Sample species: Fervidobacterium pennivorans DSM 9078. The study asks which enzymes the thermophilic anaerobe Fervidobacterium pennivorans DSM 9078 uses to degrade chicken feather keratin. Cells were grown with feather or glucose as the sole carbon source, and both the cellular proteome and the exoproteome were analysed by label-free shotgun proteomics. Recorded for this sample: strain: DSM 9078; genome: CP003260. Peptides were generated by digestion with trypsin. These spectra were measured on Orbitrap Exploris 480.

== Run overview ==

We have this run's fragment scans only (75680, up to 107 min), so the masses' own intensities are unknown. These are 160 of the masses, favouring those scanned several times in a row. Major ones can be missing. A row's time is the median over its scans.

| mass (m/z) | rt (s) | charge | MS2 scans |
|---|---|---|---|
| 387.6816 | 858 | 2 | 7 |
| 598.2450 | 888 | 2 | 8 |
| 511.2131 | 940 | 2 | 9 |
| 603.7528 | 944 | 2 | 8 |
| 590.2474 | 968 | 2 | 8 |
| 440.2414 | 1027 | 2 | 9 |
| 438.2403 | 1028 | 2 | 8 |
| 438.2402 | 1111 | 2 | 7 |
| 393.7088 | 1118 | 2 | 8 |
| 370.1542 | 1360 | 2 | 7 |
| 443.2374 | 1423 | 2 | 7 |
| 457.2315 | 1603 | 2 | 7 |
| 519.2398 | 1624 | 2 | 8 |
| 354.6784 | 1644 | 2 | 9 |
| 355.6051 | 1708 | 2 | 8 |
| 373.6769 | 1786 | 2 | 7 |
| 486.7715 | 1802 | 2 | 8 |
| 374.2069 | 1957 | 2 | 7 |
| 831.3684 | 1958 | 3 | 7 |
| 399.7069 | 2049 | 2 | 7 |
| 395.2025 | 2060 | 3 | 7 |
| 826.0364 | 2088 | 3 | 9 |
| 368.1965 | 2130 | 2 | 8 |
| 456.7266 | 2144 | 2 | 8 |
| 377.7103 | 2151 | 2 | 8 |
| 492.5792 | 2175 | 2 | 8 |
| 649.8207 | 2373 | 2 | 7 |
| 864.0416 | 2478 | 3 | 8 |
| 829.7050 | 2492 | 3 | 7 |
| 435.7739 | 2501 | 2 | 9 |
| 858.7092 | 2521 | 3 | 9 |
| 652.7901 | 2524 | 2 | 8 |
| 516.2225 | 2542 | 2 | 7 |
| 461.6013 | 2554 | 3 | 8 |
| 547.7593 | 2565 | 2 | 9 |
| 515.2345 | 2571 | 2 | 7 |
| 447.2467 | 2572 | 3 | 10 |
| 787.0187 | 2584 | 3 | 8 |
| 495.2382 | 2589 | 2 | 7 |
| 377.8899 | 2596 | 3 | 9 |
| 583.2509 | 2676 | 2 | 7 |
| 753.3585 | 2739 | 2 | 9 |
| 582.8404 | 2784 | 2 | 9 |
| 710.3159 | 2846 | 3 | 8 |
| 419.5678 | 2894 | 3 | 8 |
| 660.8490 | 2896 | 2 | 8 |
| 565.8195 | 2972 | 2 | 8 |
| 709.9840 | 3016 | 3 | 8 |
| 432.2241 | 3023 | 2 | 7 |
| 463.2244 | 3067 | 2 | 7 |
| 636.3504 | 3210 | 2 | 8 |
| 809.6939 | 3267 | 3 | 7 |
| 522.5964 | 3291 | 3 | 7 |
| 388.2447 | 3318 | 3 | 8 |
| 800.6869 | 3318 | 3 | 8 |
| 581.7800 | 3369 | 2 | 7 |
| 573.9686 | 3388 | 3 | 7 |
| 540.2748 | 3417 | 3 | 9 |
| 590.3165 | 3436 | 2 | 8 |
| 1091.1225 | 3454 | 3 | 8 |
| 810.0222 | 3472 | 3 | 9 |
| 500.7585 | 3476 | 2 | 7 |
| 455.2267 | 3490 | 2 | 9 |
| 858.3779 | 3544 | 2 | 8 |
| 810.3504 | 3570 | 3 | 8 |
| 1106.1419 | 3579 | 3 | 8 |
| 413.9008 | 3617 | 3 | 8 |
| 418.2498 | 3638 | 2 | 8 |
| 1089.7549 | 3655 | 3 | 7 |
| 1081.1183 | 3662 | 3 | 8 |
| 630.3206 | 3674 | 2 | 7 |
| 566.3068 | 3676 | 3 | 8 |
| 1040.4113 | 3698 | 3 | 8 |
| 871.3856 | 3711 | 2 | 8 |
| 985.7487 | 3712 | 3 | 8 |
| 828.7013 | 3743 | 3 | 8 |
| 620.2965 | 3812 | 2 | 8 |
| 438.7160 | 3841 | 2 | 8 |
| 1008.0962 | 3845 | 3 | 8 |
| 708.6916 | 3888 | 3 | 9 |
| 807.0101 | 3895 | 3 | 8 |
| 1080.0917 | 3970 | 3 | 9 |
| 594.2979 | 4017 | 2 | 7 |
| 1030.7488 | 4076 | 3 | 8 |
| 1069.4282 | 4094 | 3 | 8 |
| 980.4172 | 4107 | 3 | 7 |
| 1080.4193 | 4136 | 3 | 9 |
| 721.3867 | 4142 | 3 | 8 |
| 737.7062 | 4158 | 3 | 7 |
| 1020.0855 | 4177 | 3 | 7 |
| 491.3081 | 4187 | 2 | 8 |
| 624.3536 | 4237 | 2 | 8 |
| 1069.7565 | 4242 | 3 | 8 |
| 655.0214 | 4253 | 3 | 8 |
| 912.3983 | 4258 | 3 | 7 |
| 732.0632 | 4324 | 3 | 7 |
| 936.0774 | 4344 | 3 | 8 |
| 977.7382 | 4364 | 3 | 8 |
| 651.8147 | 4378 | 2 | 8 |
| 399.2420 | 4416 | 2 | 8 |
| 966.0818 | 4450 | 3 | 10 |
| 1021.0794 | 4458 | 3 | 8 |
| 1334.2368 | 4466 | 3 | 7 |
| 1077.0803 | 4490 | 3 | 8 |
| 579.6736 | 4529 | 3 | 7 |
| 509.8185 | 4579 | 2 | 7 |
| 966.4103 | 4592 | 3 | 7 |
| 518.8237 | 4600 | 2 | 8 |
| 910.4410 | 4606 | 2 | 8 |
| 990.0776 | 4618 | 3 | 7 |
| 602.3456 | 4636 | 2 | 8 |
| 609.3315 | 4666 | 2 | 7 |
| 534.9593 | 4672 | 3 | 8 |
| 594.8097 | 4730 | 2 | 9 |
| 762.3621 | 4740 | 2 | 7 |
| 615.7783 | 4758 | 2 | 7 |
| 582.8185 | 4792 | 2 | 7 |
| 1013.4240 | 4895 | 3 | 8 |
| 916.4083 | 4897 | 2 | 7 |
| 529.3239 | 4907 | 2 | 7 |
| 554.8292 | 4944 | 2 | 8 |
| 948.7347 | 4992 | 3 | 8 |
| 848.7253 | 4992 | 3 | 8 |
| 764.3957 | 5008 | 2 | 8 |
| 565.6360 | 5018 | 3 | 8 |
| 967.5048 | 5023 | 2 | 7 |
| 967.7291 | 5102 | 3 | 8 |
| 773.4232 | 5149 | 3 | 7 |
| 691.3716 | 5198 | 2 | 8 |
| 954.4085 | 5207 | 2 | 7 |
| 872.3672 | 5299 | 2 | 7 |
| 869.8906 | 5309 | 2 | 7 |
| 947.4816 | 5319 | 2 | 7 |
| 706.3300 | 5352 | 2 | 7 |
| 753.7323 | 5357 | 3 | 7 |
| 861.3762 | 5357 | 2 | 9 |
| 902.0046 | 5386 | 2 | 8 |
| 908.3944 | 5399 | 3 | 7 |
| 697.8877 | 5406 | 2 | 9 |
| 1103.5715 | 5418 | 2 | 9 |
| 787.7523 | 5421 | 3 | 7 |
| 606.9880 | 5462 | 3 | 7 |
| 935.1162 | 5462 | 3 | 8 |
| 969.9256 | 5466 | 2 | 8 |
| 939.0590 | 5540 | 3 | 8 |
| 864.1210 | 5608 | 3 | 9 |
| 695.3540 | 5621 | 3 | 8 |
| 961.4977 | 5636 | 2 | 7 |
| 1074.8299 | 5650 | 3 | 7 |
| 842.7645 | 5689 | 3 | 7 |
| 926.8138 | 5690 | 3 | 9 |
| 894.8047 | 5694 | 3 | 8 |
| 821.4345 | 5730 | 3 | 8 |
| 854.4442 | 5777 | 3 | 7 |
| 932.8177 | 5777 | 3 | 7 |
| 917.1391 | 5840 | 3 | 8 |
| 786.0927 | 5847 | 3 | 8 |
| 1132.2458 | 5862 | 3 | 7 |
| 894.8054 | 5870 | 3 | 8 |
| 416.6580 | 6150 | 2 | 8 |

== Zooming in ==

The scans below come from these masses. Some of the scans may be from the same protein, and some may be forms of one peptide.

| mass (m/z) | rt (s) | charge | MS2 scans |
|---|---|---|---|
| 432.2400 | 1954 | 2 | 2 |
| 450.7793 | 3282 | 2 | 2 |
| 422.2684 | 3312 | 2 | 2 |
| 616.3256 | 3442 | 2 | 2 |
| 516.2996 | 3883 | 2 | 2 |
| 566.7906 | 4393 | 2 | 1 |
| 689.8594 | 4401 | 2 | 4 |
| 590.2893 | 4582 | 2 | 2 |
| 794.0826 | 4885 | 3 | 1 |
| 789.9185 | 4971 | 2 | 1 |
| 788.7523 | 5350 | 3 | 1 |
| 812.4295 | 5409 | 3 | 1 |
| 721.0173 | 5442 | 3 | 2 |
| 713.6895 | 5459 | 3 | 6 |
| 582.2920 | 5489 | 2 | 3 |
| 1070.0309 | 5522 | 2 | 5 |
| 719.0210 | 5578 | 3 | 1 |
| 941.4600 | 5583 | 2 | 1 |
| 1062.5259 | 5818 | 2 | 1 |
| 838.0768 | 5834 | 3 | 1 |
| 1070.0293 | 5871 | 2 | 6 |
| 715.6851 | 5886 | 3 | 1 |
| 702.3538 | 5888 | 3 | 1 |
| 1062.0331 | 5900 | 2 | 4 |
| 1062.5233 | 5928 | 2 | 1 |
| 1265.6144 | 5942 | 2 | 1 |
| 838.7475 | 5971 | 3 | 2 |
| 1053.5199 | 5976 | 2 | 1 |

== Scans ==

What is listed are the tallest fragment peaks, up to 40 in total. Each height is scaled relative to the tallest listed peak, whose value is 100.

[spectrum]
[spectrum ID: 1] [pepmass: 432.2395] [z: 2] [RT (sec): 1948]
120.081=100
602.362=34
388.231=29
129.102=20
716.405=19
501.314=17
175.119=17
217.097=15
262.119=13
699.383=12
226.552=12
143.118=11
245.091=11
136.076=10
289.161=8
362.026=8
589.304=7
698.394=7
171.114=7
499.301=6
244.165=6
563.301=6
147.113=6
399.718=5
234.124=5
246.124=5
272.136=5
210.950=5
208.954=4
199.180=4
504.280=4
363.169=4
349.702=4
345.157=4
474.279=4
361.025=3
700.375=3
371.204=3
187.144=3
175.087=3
Marked peaks: 175.119 [y1 +R] | 289.161 [y2 +N] | 388.231 [y3 +V] | 501.314 [y4 +L] | 602.362 [y5 +T] | 716.405 [y6 +N] | 262.119 [b2 +FN] | 363.169 [b3 +T] | 272.136 [y2-NH3] | 371.204 [y3-NH3] | 698.394 [y6-H2O] | 699.383 [y6-NH3] | 349.702 [y6-H2O++] | 245.091 [b2-NH3] | 345.157 [b3-H2O] | 234.124 [a2] | 120.081 [F immonium]
Peptide matches:
- FNTLVNR - 0.99

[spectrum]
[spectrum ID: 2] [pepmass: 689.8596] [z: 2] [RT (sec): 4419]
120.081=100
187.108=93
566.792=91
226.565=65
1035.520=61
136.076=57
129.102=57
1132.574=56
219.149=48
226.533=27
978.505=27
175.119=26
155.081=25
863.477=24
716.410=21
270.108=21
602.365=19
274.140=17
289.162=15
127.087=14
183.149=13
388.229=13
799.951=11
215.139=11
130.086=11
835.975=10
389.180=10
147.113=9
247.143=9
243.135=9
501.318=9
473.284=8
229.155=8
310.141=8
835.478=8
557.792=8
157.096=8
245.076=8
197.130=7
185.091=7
Relative to scan 1, the neutral mass is about 515.24 Da heavier. Recurring here: scan 1's y1, y2, y3, y4, y5 and y6.
Marked peaks: 175.119 [y1 +R] | 289.162 [y2 +N] | 388.229 [y3 +V] | 501.318 [y4 +L] | 602.365 [y5 +T] | 716.410 [y6 +N] | 863.477 [y7 +F] | 978.505 [y8 +D] | 1035.520 [y9 +G] | 1132.574 [y10 +P] | 566.792 [y10++] | 247.143 [b2 +FV] | 557.792 [y10-H2O++] | 219.149 [a2] | 127.087 [internal PG-CO] | 155.081 [internal PG] | 197.130 [internal VP] | 215.139 [internal TL] | 270.108 [internal PGD] | 120.081 [F immonium]
Peptide matches:
- FVPGDFNTLVNR - 0.99

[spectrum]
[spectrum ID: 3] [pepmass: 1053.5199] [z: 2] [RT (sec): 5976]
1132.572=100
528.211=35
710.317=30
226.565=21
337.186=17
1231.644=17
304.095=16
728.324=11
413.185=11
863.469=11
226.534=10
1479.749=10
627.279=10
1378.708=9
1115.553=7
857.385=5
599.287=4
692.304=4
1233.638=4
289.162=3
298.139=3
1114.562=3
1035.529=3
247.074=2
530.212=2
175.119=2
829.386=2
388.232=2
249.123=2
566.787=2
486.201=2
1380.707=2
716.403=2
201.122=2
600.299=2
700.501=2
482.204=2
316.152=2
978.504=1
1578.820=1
Against scan 2, the neutral mass is about 727.32 Da heavier. Recurring here: scan 2's y2, y3, y6, y7, y8, y9, y10 and y10++.
Marked peaks: 175.119 [y1 +R] | 289.162 [y2 +N] | 388.232 [y3 +V] | 716.403 [y6 +NTL] | 863.469 [y7 +F] | 978.504 [y8 +D] | 1035.529 [y9 +G] | 1132.572 [y10 +P] | 566.787 [y10++] | 1231.644 [y11 +V] | 1378.708 [y12 +F] | 1479.749 [y13 +T] | 1578.820 [y14 +V] | 413.185 [b4] | 528.211 [b5 +D] | 627.279 [b6 +V] | 728.324 [b7 +T] | 1114.562 [y10-H2O] | 1115.553 [y10-NH3] | 710.317 [b7-H2O] | 857.385 [b8-H2O] | 599.287 [a6] | 201.122 [internal VT] | 247.074 [internal MD] | 249.123 [internal TF] | 298.139 [internal DVT-H2O] | 304.095 [internal GMD] | 316.152 [internal DVT]
Peptide matches:
- [Gln->pyro-Glu]-QLGMDVTFVPGDFNTLVNR - 0.99

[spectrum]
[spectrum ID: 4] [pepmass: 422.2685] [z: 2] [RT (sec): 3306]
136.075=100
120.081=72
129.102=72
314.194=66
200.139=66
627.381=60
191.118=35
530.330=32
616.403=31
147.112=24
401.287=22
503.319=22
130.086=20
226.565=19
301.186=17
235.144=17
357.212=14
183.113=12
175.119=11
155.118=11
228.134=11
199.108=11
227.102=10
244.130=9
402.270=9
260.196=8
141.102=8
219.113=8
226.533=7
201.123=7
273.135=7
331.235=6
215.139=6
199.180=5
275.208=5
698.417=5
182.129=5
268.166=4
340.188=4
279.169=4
Marked peaks: 147.112 [y1 +K] | 260.196 [y2 +L] | 331.235 [y3 +A] | 402.270 [y4 +A] | 503.319 [y5 +T] | 616.403 [y6 +I] | 228.134 [b2 +NI] | 129.102 [y1-H2O] | 130.086 [y1-NH3] | 200.139 [a2] | 244.130 [internal TAA] | 357.212 [internal ITAA]
Peptide matches:
- NIITAALK - 0.99

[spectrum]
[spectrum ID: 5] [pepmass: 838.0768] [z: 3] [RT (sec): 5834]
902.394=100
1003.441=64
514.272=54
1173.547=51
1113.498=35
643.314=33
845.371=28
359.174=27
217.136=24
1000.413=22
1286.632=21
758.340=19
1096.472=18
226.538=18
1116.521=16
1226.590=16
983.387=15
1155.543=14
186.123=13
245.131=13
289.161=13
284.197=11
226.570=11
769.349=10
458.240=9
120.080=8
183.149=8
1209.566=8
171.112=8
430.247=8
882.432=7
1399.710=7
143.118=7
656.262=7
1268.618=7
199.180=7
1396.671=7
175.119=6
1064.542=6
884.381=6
Marked peaks: 175.119 [y1 +R] | 289.161 [y3 +GG] | 514.272 [y5 +PQ] | 643.314 [y6 +E] | 758.340 [y7 +D] | 845.371 [y8 +S] | 902.394 [y9 +G] | 1003.441 [y10 +T] | 1116.521 [y11 +L] | 1173.547 [y12 +G] | 1286.632 [y13 +I] | 1399.710 [y14 +I] | 245.131 [b2 +ML] | 359.174 [b3 +N] | 458.240 [b4 +V] | 1000.413 [b9] | 1113.498 [b10 +I] | 1226.590 [b11 +I] | 884.381 [y9-H2O] | 1155.543 [y12-H2O] | 1268.618 [y13-H2O] | 983.387 [b9-NH3] | 1096.472 [b10-NH3] | 1209.566 [b11-NH3] | 217.136 [a2] | 430.247 [a4] | 143.118 [internal IG-CO] | 171.112 [internal IG] | 284.197 [internal IIG]
Peptide matches:
- MLNVGD[Dehydrated]W[Oxidation]DAIIIGLTGSDEPQGGR - 0.90

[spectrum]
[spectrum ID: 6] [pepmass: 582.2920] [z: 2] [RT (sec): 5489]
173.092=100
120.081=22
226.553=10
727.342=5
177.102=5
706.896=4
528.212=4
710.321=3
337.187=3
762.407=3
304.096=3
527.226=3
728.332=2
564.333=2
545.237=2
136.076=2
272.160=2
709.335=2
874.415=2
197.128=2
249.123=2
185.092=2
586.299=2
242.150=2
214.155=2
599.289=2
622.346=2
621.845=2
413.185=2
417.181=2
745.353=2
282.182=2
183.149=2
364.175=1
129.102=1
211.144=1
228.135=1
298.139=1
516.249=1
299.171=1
Marked peaks: 173.092 [y2 +PG] | 272.160 [y3 +V] | 242.150 [b2 +QL] | 299.171 [b3 +G] | 545.237 [b5 +MD] | 745.353 [b7 +VT] | 413.185 [b4-NH3] | 527.226 [b5-H2O] | 528.212 [b5-NH3] | 727.342 [b7-H2O] | 728.332 [b7-NH3] | 874.415 [b8-H2O] | 214.155 [a2] | 197.128 [internal VP] | 249.123 [internal TF] | 304.096 [internal GMD] | 417.181 [internal LGMD] | 120.081 [F immonium]
Peptide matches:
- QLGMDVTFVPG - 0.99

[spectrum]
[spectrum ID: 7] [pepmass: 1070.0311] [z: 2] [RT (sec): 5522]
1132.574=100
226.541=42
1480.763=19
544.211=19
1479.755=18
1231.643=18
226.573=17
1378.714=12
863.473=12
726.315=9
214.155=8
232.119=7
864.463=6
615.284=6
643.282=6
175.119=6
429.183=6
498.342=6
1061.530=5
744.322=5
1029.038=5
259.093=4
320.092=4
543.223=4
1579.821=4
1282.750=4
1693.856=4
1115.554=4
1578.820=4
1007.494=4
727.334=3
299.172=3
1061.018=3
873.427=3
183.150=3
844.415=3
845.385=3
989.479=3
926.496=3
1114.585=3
Against scan 3, the neutral mass is about 33.02 Da heavier. Recurring here: scan 3's y1, y7, y10, y11, y12, y13 and y14.
Marked peaks: 175.119 [y1 +R] | 863.473 [y7] | 1132.574 [y10 +PGD] | 1231.643 [y11 +V] | 1378.714 [y12 +F] | 1479.755 [y13 +T] | 1578.820 [y14 +V] | 1693.856 [y15 +D] | 299.172 [b3 +QLG] | 1007.494 [b9] | 1115.554 [y10-NH3] | 429.183 [b4-NH3] | 543.223 [b5-H2O] | 544.211 [b5-NH3] | 643.282 [b6-NH3] | 744.322 [b7-NH3] | 844.415 [b8-CH4SO] | 989.479 [b9-H2O] | 214.155 [a2] | 1061.018 [precursor-H2O++] | 320.092 [internal GM[Oxidation]D] | 1480.763 [y13 M+1] | 1579.821 [y14 M+1]
Peptide matches:
- QLGM[Oxidation]DVTFVPGDFNTLVNR - 0.99

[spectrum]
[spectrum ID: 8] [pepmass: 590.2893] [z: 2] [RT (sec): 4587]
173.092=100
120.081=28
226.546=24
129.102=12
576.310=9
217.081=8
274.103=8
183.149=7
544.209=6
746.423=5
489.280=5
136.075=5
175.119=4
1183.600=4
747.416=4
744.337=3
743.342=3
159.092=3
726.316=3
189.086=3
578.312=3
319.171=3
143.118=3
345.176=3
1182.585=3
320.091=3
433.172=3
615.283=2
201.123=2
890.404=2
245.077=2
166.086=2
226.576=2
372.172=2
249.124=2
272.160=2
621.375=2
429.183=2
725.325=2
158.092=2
Marked peaks: 173.092 [y2 +PG] | 272.160 [y3 +V] | 429.183 [b4-NH3] | 544.209 [b5-NH3] | 743.342 [b7-H2O] | 744.337 [b7-NH3] | 890.404 [b8-H2O] | 201.123 [internal VT] | 249.124 [internal TF] | 320.091 [internal GM[Oxidation]D] | 433.172 [internal LGM[Oxidation]D] | 120.081 [F immonium]
Peptide matches:
- QLGM[Oxidation]DVTFVPG - 0.45

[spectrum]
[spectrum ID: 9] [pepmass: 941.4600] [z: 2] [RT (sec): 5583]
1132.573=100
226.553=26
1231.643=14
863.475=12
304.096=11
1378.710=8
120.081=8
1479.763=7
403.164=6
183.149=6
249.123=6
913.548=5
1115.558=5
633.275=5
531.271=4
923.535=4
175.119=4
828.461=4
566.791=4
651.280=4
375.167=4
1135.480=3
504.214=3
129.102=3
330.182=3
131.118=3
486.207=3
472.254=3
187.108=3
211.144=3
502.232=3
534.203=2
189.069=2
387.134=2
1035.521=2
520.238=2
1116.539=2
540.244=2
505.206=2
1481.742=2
Relative to scan 2, this peptide measures about 503.20 Da heavier. Shared peaks include scan 2's y1, y7, y9, y10 and y10++.
Marked peaks: 175.119 [y1 +R] | 863.475 [y7] | 1035.521 [y9 +GD] | 1132.573 [y10 +P] | 566.791 [y10++] | 1231.643 [y11 +V] | 1378.710 [y12 +F] | 1479.763 [y13 +T] | 189.069 [b2 +GM] | 304.096 [b3 +D] | 403.164 [b4 +V] | 504.214 [b5 +T] | 651.280 [b6 +F] | 633.275 [b6-H2O] | 375.167 [a4] | 249.123 [internal TF] | 120.081 [F immonium]
Peptide matches:
- GMDVTFVPGDFNTLVNR - 0.99

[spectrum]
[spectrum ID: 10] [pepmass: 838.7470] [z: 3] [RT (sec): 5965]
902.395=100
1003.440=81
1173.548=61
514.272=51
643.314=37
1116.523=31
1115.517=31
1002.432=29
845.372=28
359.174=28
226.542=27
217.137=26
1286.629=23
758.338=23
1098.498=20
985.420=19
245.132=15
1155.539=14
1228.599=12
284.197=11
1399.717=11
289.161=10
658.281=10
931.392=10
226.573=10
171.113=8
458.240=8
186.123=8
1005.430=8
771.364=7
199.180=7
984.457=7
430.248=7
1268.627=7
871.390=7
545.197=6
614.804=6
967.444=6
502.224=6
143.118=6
Relative to scan 5, the neutral mass is about 2.01 Da heavier. The peaks in common include that scan's y7, y8, y9, y10, y11, y12, y13 and y14. Moved by the same mass: scan 5's b9 to 1002.432, b10 to 1115.517, b11 to 1228.599.
Marked peaks: 289.161 [y3 +GGR] | 514.272 [y5 +PQ] | 643.314 [y6 +E] | 758.338 [y7 +D] | 845.372 [y8 +S] | 902.395 [y9 +G] | 1003.440 [y10 +T] | 502.224 [y10++] | 1116.523 [y11 +L] | 1173.548 [y12 +G] | 1286.629 [y13 +I] | 1399.717 [y14 +I] | 245.132 [b2 +ML] | 359.174 [b3 +N] | 458.240 [b4 +V] | 931.392 [b8] | 1002.432 [b9 +A] | 1115.517 [b10 +I] | 1228.599 [b11 +I] | 1155.539 [y12-H2O] | 1268.627 [y13-H2O] | 1098.498 [b10-NH3] | 217.137 [a2] | 430.248 [a4] | 143.118 [internal IG-CO] | 171.113 [internal IG] | 284.197 [internal IIG]
Peptide matches:
- MLNVGDWDAIIIGLTGSDEPQGGR - 0.99

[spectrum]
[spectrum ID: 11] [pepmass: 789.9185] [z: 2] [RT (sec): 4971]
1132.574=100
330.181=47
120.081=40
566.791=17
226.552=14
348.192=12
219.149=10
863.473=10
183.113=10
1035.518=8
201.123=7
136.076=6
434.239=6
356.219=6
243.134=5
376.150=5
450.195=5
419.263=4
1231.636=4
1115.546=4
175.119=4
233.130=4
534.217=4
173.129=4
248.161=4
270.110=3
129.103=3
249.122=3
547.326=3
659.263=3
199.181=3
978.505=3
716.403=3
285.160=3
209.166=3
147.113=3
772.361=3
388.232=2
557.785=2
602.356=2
Compared with scan 2, the neutral mass is about 200.12 Da heavier. The peaks in common include that scan's y3, y5, y6, y7, y8, y9, y10 and y10++.
Marked peaks: 175.119 [y1 +R] | 388.232 [y3 +VN] | 602.356 [y5 +TL] | 716.403 [y6 +N] | 863.473 [y7 +F] | 978.505 [y8 +D] | 1035.518 [y9 +G] | 1132.574 [y10 +P] | 566.791 [y10++] | 1231.636 [y11 +V] | 201.123 [b2 +VT] | 348.192 [b3 +F] | 1115.546 [y10-NH3] | 557.785 [y10-H2O++] | 183.113 [b2-H2O] | 330.181 [b3-H2O] | 173.129 [a2] | 249.122 [internal TF] | 270.110 [internal PGD] | 120.081 [F immonium]
Peptide matches:
- VTFVPGDFNTLVNR - 0.99

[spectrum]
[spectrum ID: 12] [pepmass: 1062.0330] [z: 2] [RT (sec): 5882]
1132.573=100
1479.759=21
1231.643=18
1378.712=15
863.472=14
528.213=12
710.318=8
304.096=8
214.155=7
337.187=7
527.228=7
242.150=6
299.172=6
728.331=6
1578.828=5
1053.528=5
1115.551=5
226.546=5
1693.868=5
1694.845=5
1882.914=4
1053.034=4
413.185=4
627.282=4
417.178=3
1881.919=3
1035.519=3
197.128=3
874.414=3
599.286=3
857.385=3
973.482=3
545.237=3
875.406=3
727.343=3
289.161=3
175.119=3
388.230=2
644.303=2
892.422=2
Against scan 7, the neutral mass is about 16.00 Da lighter. Recurring here: that scan's y1, y7, y10, y11, y12, y13, y14 and y15.
Marked peaks: 175.119 [y1 +R] | 289.161 [y2 +N] | 388.230 [y3 +V] | 863.472 [y7] | 1035.519 [y9 +GD] | 1132.573 [y10 +P] | 1231.643 [y11 +V] | 1378.712 [y12 +F] | 1479.759 [y13 +T] | 1578.828 [y14 +V] | 1693.868 [y15 +D] | 1881.919 [y17 +GM] | 242.150 [b2 +QL] | 299.172 [b3 +G] | 545.237 [b5 +MD] | 644.303 [b6 +V] | 892.422 [b8 +TF] | 1115.551 [y10-NH3] | 413.185 [b4-NH3] | 527.228 [b5-H2O] | 528.213 [b5-NH3] | 627.282 [b6-NH3] | 727.343 [b7-H2O] | 728.331 [b7-NH3] | 874.414 [b8-H2O] | 973.482 [b9-H2O] | 214.155 [a2] | 1053.034 [precursor-H2O++] | 1053.528 [precursor-NH3++] | 197.128 [internal VP] | 304.096 [internal GMD] | 417.178 [internal LGMD] | 1882.914 [y17 M+1]
Peptide matches:
- QLGMDVTFVPGDFNTLVNR - 0.99

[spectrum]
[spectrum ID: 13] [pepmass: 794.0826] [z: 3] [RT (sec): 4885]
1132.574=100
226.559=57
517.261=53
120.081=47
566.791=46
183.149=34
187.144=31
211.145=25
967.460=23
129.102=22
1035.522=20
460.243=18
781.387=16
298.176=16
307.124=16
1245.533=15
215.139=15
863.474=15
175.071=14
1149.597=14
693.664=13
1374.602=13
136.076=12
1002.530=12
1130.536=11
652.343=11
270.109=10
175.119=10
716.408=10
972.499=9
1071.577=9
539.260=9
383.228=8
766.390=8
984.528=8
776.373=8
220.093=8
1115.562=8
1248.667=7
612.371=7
Compared with scan 7, this peptide measures about 241.18 Da heavier. Recurring here: that scan's y1, y7 and y10. Moved by the same mass: that scan's b9 to 1248.667 (b11 here).
Marked peaks: 175.119 [y1 +R] | 716.408 [y6] | 863.474 [y7 +F] | 1035.522 [y9 +GD] | 1132.574 [y10 +P] | 566.791 [y10++] | 1002.530 [b9] | 1149.597 [b10 +F] | 1248.667 [b11 +V] | 984.528 [b9-H2O] | 270.109 [internal PGD] | 120.081 [F immonium]
Peptide matches:
- LKQLGM[Oxidation]DVTFVPGDFNTLVNR - 0.90

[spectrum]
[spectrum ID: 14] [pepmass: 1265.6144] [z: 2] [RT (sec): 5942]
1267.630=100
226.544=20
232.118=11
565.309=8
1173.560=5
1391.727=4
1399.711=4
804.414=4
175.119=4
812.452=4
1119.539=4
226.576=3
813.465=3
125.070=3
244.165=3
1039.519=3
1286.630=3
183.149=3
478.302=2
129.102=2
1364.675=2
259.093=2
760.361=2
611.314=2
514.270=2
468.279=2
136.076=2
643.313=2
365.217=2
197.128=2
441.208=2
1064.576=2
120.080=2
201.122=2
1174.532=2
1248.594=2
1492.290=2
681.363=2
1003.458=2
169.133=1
Against scan 10, this peptide measures about 16.00 Da heavier. The peaks in common include scan 10's y5, y6, y12, y13 and y14.
Marked peaks: 175.119 [y1 +R] | 514.270 [y5] | 643.313 [y6 +E] | 1173.560 [y12] | 1286.630 [y13 +I] | 1399.711 [y14 +I] | 197.128 [b2-CH4SO]
Peptide matches:
- M[Oxidation]LNVGDWDAIIIGLTGSDEPQGGR - 0.90

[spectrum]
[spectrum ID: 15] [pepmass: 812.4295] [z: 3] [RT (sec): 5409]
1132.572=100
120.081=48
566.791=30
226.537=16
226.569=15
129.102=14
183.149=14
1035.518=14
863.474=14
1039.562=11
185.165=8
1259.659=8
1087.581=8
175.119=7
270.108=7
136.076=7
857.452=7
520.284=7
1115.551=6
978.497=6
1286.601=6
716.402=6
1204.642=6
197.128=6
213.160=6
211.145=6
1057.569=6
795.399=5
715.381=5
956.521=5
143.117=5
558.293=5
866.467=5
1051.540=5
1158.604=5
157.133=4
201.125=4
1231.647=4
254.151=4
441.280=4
Relative to scan 12, the neutral mass is about 312.22 Da heavier. Recurring here: that scan's y1, y7, y9, y10 and y11. Moved by the same mass: that scan's b5 to 857.452 (b8 here), b6 to 956.521 (b9 here), b8 to 1204.642 (b11 here).
Marked peaks: 175.119 [y1 +R] | 716.402 [y6] | 863.474 [y7 +F] | 978.497 [y8 +D] | 1035.518 [y9 +G] | 1132.572 [y10 +P] | 566.791 [y10++] | 1231.647 [y11 +V] | 441.280 [b4] | 857.452 [b8] | 956.521 [b9 +V] | 1057.569 [b10 +T] | 1204.642 [b11 +F] | 1115.551 [y10-NH3] | 1039.562 [b10-H2O] | 520.284 [b10-H2O++] | 157.133 [a2] | 185.165 [internal LV-CO] | 197.128 [internal VP] | 201.125 [internal VT] | 213.160 [internal LV] | 254.151 [internal VPG] | 270.108 [internal PGD] | 120.081 [F immonium]
Peptide matches:
- ALKQLGMDVTFVPGDFNTLVNR - 0.99

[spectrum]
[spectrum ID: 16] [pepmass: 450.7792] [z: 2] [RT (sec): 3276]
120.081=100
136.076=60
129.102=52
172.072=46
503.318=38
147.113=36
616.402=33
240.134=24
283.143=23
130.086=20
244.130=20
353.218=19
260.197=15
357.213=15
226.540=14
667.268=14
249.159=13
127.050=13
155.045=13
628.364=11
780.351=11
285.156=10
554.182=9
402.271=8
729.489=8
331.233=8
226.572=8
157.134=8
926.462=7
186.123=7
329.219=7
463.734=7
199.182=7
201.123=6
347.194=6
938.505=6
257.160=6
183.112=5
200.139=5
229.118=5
Against scan 4, the neutral mass is about 57.02 Da heavier. Shared peaks include scan 4's y1, y2, y3, y4, y5 and y6. Shifted by that mass: that scan's b2 to 285.156 (b3 here).
Marked peaks: 147.113 [y1 +K] | 260.197 [y2 +L] | 331.233 [y3 +A] | 402.271 [y4 +A] | 503.318 [y5 +T] | 616.402 [y6 +I] | 729.489 [y7 +I] | 172.072 [b2 +GN] | 285.156 [b3 +I] | 129.102 [y1-H2O] | 130.086 [y1-NH3] | 155.045 [b2-NH3] | 257.160 [a3] | 244.130 [internal TAA] | 357.213 [internal ITAA]
Peptide matches:
- GNIITAALK - 0.99

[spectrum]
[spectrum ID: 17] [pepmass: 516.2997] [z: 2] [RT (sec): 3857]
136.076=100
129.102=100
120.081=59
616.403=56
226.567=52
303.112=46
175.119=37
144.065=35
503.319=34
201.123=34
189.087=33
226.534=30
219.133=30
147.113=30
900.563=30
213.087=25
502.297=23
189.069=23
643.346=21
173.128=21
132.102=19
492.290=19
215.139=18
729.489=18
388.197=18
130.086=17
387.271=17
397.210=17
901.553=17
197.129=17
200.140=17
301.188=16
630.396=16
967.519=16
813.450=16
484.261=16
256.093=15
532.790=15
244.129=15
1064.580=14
Relative to scan 16, this peptide measures about 131.04 Da heavier. The peaks in common include scan 16's y1, y5, y6 and y7. Shifted by that mass: that scan's b2 to 303.112 (b3 here).
Marked peaks: 147.113 [y1 +K] | 503.319 [y5] | 616.403 [y6 +I] | 729.489 [y7 +I] | 189.069 [b2 +MG] | 303.112 [b3 +N] | 129.102 [y1-H2O] | 130.086 [y1-NH3] | 244.129 [internal TAA]
Peptide matches:
- MGNIITAALK - 0.99

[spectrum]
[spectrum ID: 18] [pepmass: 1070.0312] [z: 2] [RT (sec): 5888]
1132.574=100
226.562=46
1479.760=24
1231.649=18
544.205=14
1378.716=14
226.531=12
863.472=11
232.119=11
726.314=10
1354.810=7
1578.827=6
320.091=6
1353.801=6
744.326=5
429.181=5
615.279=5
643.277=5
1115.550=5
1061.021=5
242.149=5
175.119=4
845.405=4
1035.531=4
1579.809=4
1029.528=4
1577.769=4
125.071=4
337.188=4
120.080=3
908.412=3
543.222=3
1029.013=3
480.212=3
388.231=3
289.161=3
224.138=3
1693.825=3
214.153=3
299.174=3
Same precursor as scan 7, but 6 min later. Shared peaks include scan 7's y1, y7, y10, y11, y12, y13, y14 and y15.
Marked peaks: 175.119 [y1 +R] | 289.161 [y2 +N] | 388.231 [y3 +V] | 863.472 [y7] | 1035.531 [y9 +GD] | 1132.574 [y10 +P] | 1231.649 [y11 +V] | 1378.716 [y12 +F] | 1479.760 [y13 +T] | 1578.827 [y14 +V] | 1693.825 [y15 +D] | 242.149 [b2 +QL] | 299.174 [b3 +G] | 908.412 [b8] | 1115.550 [y10-NH3] | 224.138 [b2-H2O] | 429.181 [b4-NH3] | 543.222 [b5-H2O] | 544.205 [b5-NH3] | 643.277 [b6-NH3] | 744.326 [b7-NH3] | 214.153 [a2] | 1061.021 [precursor-H2O++] | 320.091 [internal GM[Oxidation]D] | 120.080 [F immonium]
Peptide matches:
- QLGM[Oxidation]DVTFVPGDFNTLVNR - 0.99

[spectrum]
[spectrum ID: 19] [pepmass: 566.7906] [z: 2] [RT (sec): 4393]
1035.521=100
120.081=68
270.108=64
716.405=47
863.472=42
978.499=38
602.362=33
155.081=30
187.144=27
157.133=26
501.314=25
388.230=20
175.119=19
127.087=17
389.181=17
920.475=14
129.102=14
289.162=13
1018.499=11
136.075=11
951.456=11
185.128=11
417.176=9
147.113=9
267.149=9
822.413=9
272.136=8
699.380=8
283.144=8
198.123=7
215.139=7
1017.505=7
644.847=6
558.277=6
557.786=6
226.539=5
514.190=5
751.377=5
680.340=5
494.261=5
Relative to scan 2, this peptide measures about 246.14 Da lighter. The peaks in common include scan 2's y2, y3, y4, y5, y6, y7, y8 and y9.
Marked peaks: 175.119 [y1 +R] | 289.162 [y2 +N] | 388.230 [y3 +V] | 501.314 [y4 +L] | 602.362 [y5 +T] | 716.405 [y6 +N] | 863.472 [y7 +F] | 978.499 [y8 +D] | 1035.521 [y9 +G] | 155.081 [b2 +PG] | 270.108 [b3 +D] | 417.176 [b4 +F] | 272.136 [y2-NH3] | 699.380 [y6-NH3] | 1017.505 [y9-H2O] | 1018.499 [y9-NH3] | 514.190 [b5-NH3] | 127.087 [a2] | 389.181 [a4] | 557.786 [precursor-H2O++] | 558.277 [precursor-NH3++] | 187.144 [internal TL-CO] | 215.139 [internal TL] | 120.081 [F immonium]
Peptide matches:
- PGDFNTLVNR - 0.99

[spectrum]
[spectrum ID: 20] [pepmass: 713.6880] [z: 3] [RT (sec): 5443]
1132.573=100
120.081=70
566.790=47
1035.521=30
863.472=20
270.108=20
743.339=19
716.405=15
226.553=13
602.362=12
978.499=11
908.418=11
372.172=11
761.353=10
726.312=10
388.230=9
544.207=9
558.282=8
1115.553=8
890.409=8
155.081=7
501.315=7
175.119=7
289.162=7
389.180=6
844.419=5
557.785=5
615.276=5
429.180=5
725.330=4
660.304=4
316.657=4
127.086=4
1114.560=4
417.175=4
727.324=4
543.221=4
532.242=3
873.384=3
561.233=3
Same neutral mass as scan 7, in a different charge state. Recurring here: scan 7's y1, y7 and y10.
Marked peaks: 175.119 [y1 +R] | 289.162 [y2 +N] | 388.230 [y3 +V] | 501.315 [y4 +L] | 602.362 [y5 +T] | 716.405 [y6 +N] | 863.472 [y7 +F] | 978.499 [y8 +D] | 1035.521 [y9 +G] | 1132.573 [y10 +P] | 566.790 [y10++] | 561.233 [b5] | 660.304 [b6 +V] | 761.353 [b7 +T] | 908.418 [b8 +F] | 1114.560 [y10-H2O] | 1115.553 [y10-NH3] | 557.785 [y10-H2O++] | 558.282 [y10-NH3++] | 429.180 [b4-NH3] | 543.221 [b5-H2O] | 544.207 [b5-NH3] | 743.339 [b7-H2O] | 844.419 [b8-CH4SO] | 890.409 [b8-H2O] | 127.086 [internal PG-CO] | 155.081 [internal PG] | 270.108 [internal PGD] | 417.175 [internal PGDF] | 120.081 [F immonium]
Peptide matches:
- QLGM[Oxidation]DVTFVPGDFNTLVNR - 0.99

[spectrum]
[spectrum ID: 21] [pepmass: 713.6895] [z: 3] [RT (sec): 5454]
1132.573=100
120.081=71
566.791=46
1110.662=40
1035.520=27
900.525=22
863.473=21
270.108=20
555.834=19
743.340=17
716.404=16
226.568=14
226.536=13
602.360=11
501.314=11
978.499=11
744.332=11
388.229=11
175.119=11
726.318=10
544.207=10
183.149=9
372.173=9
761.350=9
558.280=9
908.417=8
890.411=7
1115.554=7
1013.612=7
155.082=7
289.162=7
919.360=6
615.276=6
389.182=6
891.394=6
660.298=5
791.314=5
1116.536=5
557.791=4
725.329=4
Same neutral mass as scan 7, in a different charge state. The peaks in common include scan 7's y1, y7 and y10.
Marked peaks: 175.119 [y1 +R] | 289.162 [y2 +N] | 388.229 [y3 +V] | 501.314 [y4 +L] | 602.360 [y5 +T] | 716.404 [y6 +N] | 863.473 [y7 +F] | 978.499 [y8 +D] | 1035.520 [y9 +G] | 1132.573 [y10 +P] | 566.791 [y10++] | 660.298 [b6] | 761.350 [b7 +T] | 908.417 [b8 +F] | 1115.554 [y10-NH3] | 557.791 [y10-H2O++] | 558.280 [y10-NH3++] | 544.207 [b5-NH3] | 743.340 [b7-H2O] | 890.411 [b8-H2O] | 891.394 [b8-NH3] | 155.082 [internal PG] | 270.108 [internal PGD] | 120.081 [F immonium]
Peptide matches:
- QLGM[Oxidation]DVTFVPGDFNTLVNR - 0.99

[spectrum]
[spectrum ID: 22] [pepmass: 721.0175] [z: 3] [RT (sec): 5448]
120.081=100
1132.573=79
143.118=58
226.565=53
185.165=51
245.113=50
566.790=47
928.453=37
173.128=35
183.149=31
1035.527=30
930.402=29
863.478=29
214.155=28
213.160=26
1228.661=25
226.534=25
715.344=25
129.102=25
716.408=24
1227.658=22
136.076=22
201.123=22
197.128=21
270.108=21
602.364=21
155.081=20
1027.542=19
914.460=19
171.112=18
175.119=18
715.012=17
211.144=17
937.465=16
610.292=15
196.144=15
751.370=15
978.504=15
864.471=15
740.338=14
Marked peaks: 175.119 [y1 +R] | 602.364 [y5] | 716.408 [y6 +N] | 863.478 [y7 +F] | 978.504 [y8 +D] | 1035.527 [y9 +G] | 1132.573 [y10 +P] | 566.790 [y10++] | 930.402 [b8] | 214.155 [a2] | 715.012 [precursor-H2O+++] | 715.344 [precursor-NH3+++] | 270.108 [internal PGD] | 120.081 [F immonium]
Peptide matches:
- QLGM[Oxidation]DVTFVPGDFNTLVNR, carrying a sodium ion in place of a proton (+21.982 Da) at an undetermined site - 0.40

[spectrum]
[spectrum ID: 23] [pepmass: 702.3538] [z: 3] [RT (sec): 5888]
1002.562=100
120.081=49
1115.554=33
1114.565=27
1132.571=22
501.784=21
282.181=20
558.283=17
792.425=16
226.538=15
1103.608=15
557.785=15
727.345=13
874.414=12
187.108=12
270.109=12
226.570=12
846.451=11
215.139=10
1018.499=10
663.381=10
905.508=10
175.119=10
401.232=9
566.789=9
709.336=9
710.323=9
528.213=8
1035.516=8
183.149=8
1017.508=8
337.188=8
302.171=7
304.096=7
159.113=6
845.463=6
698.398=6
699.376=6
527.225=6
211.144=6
Marked peaks: 175.119 [y1 +R] | 1035.516 [y9] | 1132.571 [y10 +P] | 566.789 [y10++] | 727.345 [b7] | 874.414 [b8 +F] | 698.398 [y6-H2O] | 699.376 [y6-NH3] | 845.463 [y7-H2O] | 846.451 [y7-NH3] | 1017.508 [y9-H2O] | 1018.499 [y9-NH3] | 1114.565 [y10-H2O] | 1115.554 [y10-NH3] | 557.785 [y10-H2O++] | 558.283 [y10-NH3++] | 527.225 [b5-H2O] | 528.213 [b5-NH3] | 709.336 [b7-H2O] | 710.323 [b7-NH3] | 215.139 [internal TL] | 270.109 [internal PGD] | 304.096 [internal GMD] | 120.081 [F immonium]
Peptide matches:
- QLGMDVT[Dehydrated]FVPGDFNTLVNR - 0.35

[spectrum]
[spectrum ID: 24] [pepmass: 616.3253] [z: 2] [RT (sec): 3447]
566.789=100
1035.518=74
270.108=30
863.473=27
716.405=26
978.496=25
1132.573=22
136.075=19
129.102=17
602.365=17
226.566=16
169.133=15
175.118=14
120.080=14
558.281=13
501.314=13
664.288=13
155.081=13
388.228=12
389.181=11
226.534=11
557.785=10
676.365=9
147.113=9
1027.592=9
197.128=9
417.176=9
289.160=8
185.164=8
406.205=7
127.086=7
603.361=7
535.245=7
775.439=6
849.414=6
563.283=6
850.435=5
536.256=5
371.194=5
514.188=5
Relative to scan 19, this peptide measures about 99.07 Da heavier. The peaks in common include scan 19's y2, y3, y4, y5, y6, y7, y8 and y9.
Marked peaks: 175.118 [y1 +R] | 289.160 [y2 +N] | 388.228 [y3 +V] | 501.314 [y4 +L] | 602.365 [y5 +T] | 716.405 [y6 +N] | 863.473 [y7 +F] | 978.496 [y8 +D] | 1035.518 [y9 +G] | 1132.573 [y10 +P] | 566.789 [y10++] | 197.128 [b2 +VP] | 557.785 [y10-H2O++] | 558.281 [y10-NH3++] | 169.133 [a2] | 127.086 [internal PG-CO] | 155.081 [internal PG] | 270.108 [internal PGD] | 417.176 [internal PGDF] | 120.080 [F immonium]
Peptide matches:
- VPGDFNTLVNR - 0.99

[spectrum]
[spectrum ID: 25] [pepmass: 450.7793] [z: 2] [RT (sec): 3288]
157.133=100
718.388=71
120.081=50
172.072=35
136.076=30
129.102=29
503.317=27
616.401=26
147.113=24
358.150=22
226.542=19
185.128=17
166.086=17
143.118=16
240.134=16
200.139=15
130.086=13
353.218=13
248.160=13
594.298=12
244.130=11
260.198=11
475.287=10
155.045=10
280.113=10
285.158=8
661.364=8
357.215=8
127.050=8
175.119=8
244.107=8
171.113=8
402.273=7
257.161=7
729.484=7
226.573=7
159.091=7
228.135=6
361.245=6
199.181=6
Same precursor as scan 16 and at about the same time. Recurring here: scan 16's b2, b3, y1, y2, y4, y5, y6 and y7.
Marked peaks: 147.113 [y1 +K] | 260.198 [y2 +L] | 402.273 [y4 +AA] | 503.317 [y5 +T] | 616.401 [y6 +I] | 729.484 [y7 +I] | 172.072 [b2 +GN] | 285.158 [b3 +I] | 129.102 [y1-H2O] | 130.086 [y1-NH3] | 155.045 [b2-NH3] | 257.161 [a3] | 244.130 [internal TAA] | 357.215 [internal ITAA]
Peptide matches:
- GNIITAALK - 0.99

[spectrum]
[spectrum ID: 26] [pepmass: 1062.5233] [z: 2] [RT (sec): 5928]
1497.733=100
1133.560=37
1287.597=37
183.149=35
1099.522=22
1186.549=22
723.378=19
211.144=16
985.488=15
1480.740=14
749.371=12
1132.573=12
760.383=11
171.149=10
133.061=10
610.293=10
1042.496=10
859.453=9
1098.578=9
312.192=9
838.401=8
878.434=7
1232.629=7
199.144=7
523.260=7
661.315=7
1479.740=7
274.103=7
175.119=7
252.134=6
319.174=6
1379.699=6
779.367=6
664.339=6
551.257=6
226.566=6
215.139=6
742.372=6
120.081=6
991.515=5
Marked peaks: 175.119 [y1 +R] | 1133.560 [y10] | 1232.629 [y11 +V] | 1379.699 [y12 +F] | 1480.740 [y13 +T] | 120.081 [F immonium]
Peptide matches:
- QLGMDVTFVPGDFNTLVN[Deamidated]R - 0.40
- QLGMDVTFVPGDFN[Deamidated]TLVNR - 0.35
Positional isomers that this scan does not fully resolve.

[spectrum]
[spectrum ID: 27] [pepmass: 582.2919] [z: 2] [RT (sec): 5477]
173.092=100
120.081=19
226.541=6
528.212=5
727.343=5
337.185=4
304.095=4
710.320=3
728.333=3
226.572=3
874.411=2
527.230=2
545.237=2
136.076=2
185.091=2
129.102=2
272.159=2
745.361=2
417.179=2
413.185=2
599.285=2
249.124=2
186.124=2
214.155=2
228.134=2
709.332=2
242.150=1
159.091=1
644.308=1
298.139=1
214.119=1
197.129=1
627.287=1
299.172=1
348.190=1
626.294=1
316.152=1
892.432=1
Same precursor as scan 6 and at about the same time. Recurring here: that scan's b2, b3, b5, b7, y2 and y3.
Marked peaks: 173.092 [y2 +PG] | 272.159 [y3 +V] | 242.150 [b2 +QL] | 299.172 [b3 +G] | 545.237 [b5 +MD] | 644.308 [b6 +V] | 745.361 [b7 +T] | 892.432 [b8 +F] | 413.185 [b4-NH3] | 527.230 [b5-H2O] | 528.212 [b5-NH3] | 626.294 [b6-H2O] | 627.287 [b6-NH3] | 727.343 [b7-H2O] | 728.333 [b7-NH3] | 874.411 [b8-H2O] | 214.155 [a2] | 197.129 [internal VP] | 249.124 [internal TF] | 298.139 [internal DVT-H2O] | 304.095 [internal GMD] | 316.152 [internal DVT] | 348.190 [internal VTF] | 417.179 [internal LGMD] | 120.081 [F immonium]
Peptide matches:
- QLGMDVTFVPG - 0.99

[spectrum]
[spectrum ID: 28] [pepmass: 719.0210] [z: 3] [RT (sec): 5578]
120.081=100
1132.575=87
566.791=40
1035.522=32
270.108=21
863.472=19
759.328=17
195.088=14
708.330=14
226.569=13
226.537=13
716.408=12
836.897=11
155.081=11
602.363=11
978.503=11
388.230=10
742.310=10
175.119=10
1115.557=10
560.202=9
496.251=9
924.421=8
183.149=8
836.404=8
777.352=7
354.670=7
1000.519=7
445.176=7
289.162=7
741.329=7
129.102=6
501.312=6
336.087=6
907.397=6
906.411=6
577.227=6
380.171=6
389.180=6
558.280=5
Against scan 12, this peptide measures about 31.99 Da heavier. Shared peaks include scan 12's y1, y2, y3, y7, y9 and y10. Moved by the same mass: that scan's b5 to 577.227, b8 to 924.421.
Marked peaks: 175.119 [y1 +R] | 289.162 [y2 +N] | 388.230 [y3 +V] | 501.312 [y4 +L] | 602.363 [y5 +T] | 716.408 [y6 +N] | 863.472 [y7 +F] | 978.503 [y8 +D] | 1035.522 [y9 +G] | 1132.575 [y10 +P] | 566.791 [y10++] | 577.227 [b5] | 777.352 [b7 +VT] | 924.421 [b8 +F] | 1115.557 [y10-NH3] | 558.280 [y10-NH3++] | 445.176 [b4-NH3] | 560.202 [b5-NH3] | 759.328 [b7-H2O] | 906.411 [b8-H2O] | 155.081 [internal PG] | 270.108 [internal PGD] | 336.087 [internal GM[Dioxidation]D] | 120.081 [F immonium]
Peptide matches:
- QLGM[Dioxidation]DVTFVPGDFNTLVNR - 0.85

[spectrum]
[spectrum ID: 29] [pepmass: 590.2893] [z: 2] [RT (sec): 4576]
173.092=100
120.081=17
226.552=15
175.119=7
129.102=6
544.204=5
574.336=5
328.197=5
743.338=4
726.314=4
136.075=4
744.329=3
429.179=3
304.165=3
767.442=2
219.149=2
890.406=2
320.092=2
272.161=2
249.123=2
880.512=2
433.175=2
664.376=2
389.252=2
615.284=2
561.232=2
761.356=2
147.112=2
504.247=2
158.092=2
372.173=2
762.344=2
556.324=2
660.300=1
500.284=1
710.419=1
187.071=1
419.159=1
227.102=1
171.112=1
Compared with scan 6, this peptide measures about 15.99 Da heavier. The peaks in common include scan 6's y2 and y3. Shifted by that mass: that scan's b5 to 561.232, b7 to 761.356.
Marked peaks: 173.092 [y2 +PG] | 272.161 [y3 +V] | 561.232 [b5] | 660.300 [b6 +V] | 761.356 [b7 +T] | 429.179 [b4-NH3] | 544.204 [b5-NH3] | 743.338 [b7-H2O] | 744.329 [b7-NH3] | 890.406 [b8-H2O] | 171.112 [internal LG] | 249.123 [internal TF] | 320.092 [internal GM[Oxidation]D] | 419.159 [internal GM[Oxidation]DV] | 433.175 [internal LGM[Oxidation]D] | 120.081 [F immonium]
Peptide matches:
- QLGM[Oxidation]DVTFVPG - 0.99

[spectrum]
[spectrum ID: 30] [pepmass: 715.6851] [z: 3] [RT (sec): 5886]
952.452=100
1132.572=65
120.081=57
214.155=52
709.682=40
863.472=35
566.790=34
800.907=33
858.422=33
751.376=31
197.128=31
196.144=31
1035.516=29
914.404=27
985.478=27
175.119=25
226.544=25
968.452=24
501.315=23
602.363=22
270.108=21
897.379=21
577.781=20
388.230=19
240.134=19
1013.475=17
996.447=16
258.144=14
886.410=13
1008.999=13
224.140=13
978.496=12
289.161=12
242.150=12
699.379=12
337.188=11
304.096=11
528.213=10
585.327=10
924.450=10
Marked peaks: -
Peptide matches: none found

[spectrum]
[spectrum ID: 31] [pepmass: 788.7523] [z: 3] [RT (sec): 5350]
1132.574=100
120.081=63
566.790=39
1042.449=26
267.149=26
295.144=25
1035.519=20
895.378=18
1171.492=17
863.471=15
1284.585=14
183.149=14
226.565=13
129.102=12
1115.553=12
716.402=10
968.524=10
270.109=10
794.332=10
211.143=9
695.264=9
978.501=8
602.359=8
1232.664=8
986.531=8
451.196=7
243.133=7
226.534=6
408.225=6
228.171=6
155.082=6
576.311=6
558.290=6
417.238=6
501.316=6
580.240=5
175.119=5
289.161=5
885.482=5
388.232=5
Against scan 13, the neutral mass is about 15.99 Da lighter. Recurring here: that scan's y1, y6, y7, y9, y10 and y10++. Shifted by that mass: scan 13's b9 to 986.531, b11 to 1232.664.
Marked peaks: 175.119 [y1 +R] | 289.161 [y2 +N] | 388.232 [y3 +V] | 501.316 [y4 +L] | 602.359 [y5 +T] | 716.402 [y6 +N] | 863.471 [y7 +F] | 978.501 [y8 +D] | 1035.519 [y9 +G] | 1132.574 [y10 +P] | 566.790 [y10++] | 885.482 [b8] | 986.531 [b9 +T] | 1232.664 [b11 +FV] | 1115.553 [y10-NH3] | 968.524 [b9-H2O] | 155.082 [internal PG] | 270.109 [internal PGD] | 120.081 [F immonium]
Peptide matches:
- LKQLGMDVTFVPGDFNTLVNR - 0.99

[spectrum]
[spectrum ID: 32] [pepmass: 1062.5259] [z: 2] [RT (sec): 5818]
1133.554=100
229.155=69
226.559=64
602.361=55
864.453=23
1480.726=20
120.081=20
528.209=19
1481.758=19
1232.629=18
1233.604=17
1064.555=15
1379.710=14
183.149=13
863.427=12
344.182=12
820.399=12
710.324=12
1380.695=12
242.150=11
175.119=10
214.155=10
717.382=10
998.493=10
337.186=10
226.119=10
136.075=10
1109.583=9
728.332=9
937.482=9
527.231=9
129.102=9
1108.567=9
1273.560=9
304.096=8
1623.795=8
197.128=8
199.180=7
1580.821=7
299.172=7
Relative to scan 12, this peptide measures about 0.99 Da heavier. Recurring here: scan 12's b2, b3 and y1. Shifted by that mass: scan 12's y7 to 864.453, y10 to 1133.554, y11 to 1232.629, y12 to 1379.710, y13 to 1480.726.
Marked peaks: 175.119 [y1 +R] | 602.361 [y5] | 717.382 [y6 +N[Deamidated]] | 864.453 [y7 +F] | 1133.554 [y10 +PGD] | 1232.629 [y11 +V] | 1379.710 [y12 +F] | 1480.726 [y13 +T] | 998.493 [y18++] | 242.150 [b2 +QL] | 299.172 [b3 +G] | 527.231 [b5-H2O] | 528.209 [b5-NH3] | 728.332 [b7-NH3] | 214.155 [a2] | 197.128 [internal VP] | 304.096 [internal GMD] | 120.081 [F immonium]
Peptide matches:
- QLGMDVTFVPGDFN[Deamidated]TLVNR - 0.98

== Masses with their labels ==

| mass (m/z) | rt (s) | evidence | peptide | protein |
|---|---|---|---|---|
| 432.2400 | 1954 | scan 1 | FNTLVNR | ABC-type dipeptide transport system, periplasmic component (H9UEE5) |
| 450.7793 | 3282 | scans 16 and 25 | GNIITAALK | ABC-type dipeptide transport system, periplasmic component (H9UEE5) |
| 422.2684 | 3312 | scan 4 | NIITAALK | ABC-type dipeptide transport system, periplasmic component (H9UEE5) |
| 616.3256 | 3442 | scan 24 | VPGDFNTLVNR | ABC-type dipeptide transport system, periplasmic component (H9UEE5) |
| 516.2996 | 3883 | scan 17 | MGNIITAALK | ABC-type dipeptide transport system, periplasmic component (H9UEE5) |
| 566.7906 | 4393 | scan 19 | PGDFNTLVNR | ABC-type dipeptide transport system, periplasmic component (H9UEE5) |
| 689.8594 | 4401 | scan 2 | FVPGDFNTLVNR | ABC-type dipeptide transport system, periplasmic component (H9UEE5) |
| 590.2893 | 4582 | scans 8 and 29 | QLGM[Oxidation]DVTFVPG | ABC-type dipeptide transport system, periplasmic component (H9UEE5) |
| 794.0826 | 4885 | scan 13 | LKQLGM[Oxidation]DVTFVPGDFNTLVNR | ABC-type dipeptide transport system, periplasmic component (H9UEE5) |
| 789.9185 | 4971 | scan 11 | VTFVPGDFNTLVNR | ABC-type dipeptide transport system, periplasmic component (H9UEE5) |
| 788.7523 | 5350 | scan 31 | LKQLGMDVTFVPGDFNTLVNR | ABC-type dipeptide transport system, periplasmic component (H9UEE5) |
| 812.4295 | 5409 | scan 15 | ALKQLGMDVTFVPGDFNTLVNR | ABC-type dipeptide transport system, periplasmic component (H9UEE5) |
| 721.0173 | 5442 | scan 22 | QLGM[Oxidation]DVTFVPGDFNTLVNR plus a sodium ion in place of a proton (+21.982 Da), site not determined (only a guess) | ABC-type dipeptide transport system, periplasmic component (H9UEE5), if the peptide is right |
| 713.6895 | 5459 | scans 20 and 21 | QLGM[Oxidation]DVTFVPGDFNTLVNR | ABC-type dipeptide transport system, periplasmic component (H9UEE5) |
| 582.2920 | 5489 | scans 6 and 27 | QLGMDVTFVPG | ABC-type dipeptide transport system, periplasmic component (H9UEE5) |
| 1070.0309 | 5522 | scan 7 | QLGM[Oxidation]DVTFVPGDFNTLVNR | ABC-type dipeptide transport system, periplasmic component (H9UEE5) |
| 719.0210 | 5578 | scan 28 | QLGM[Dioxidation]DVTFVPGDFNTLVNR | ABC-type dipeptide transport system, periplasmic component (H9UEE5) |
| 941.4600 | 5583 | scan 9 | GMDVTFVPGDFNTLVNR | ABC-type dipeptide transport system, periplasmic component (H9UEE5) |
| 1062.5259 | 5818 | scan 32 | QLGMDVTFVPGDFN[Deamidated]TLVNR | ABC-type dipeptide transport system, periplasmic component (H9UEE5) |
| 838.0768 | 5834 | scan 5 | MLNVGD[Dehydrated]W[Oxidation]DAIIIGLTGSDEPQGGR | ABC-type dipeptide transport system, periplasmic component (H9UEE5) |
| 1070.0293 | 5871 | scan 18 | QLGM[Oxidation]DVTFVPGDFNTLVNR | ABC-type dipeptide transport system, periplasmic component (H9UEE5) |
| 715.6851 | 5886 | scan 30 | not assigned | - |
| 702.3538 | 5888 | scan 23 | QLGMDVT[Dehydrated]FVPGDFNTLVNR (only a guess) | ABC-type dipeptide transport system, periplasmic component (H9UEE5), if the peptide is right |
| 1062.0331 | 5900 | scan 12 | QLGMDVTFVPGDFNTLVNR | ABC-type dipeptide transport system, periplasmic component (H9UEE5) |
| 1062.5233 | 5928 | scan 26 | QLGMDVTFVPGDFNTLVN[Deamidated]R (only a guess) | ABC-type dipeptide transport system, periplasmic component (H9UEE5), if the peptide is right |
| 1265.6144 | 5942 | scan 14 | M[Oxidation]LNVGDWDAIIIGLTGSDEPQGGR | ABC-type dipeptide transport system, periplasmic component (H9UEE5) |
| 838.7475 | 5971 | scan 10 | MLNVGDWDAIIIGLTGSDEPQGGR | ABC-type dipeptide transport system, periplasmic component (H9UEE5) |
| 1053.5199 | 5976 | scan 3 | [Gln->pyro-Glu]-QLGMDVTFVPGDFNTLVNR | ABC-type dipeptide transport system, periplasmic component (H9UEE5) |

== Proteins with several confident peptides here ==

- Scans 1, 2, 3, 4, 5, 6, 7, 9, 10, 11, 12, 13, 14, 15, 16, 17, 18, 19, 20, 21, 24, 25, 27, 28, 29, 31 and 32: 14 peptides of ABC-type dipeptide transport system, periplasmic component (Ferpe_1837, H9UEE5). These scans cover residues 418-470 of its 577 residues. Scans 8, 22, 23 and 26 may belong here too.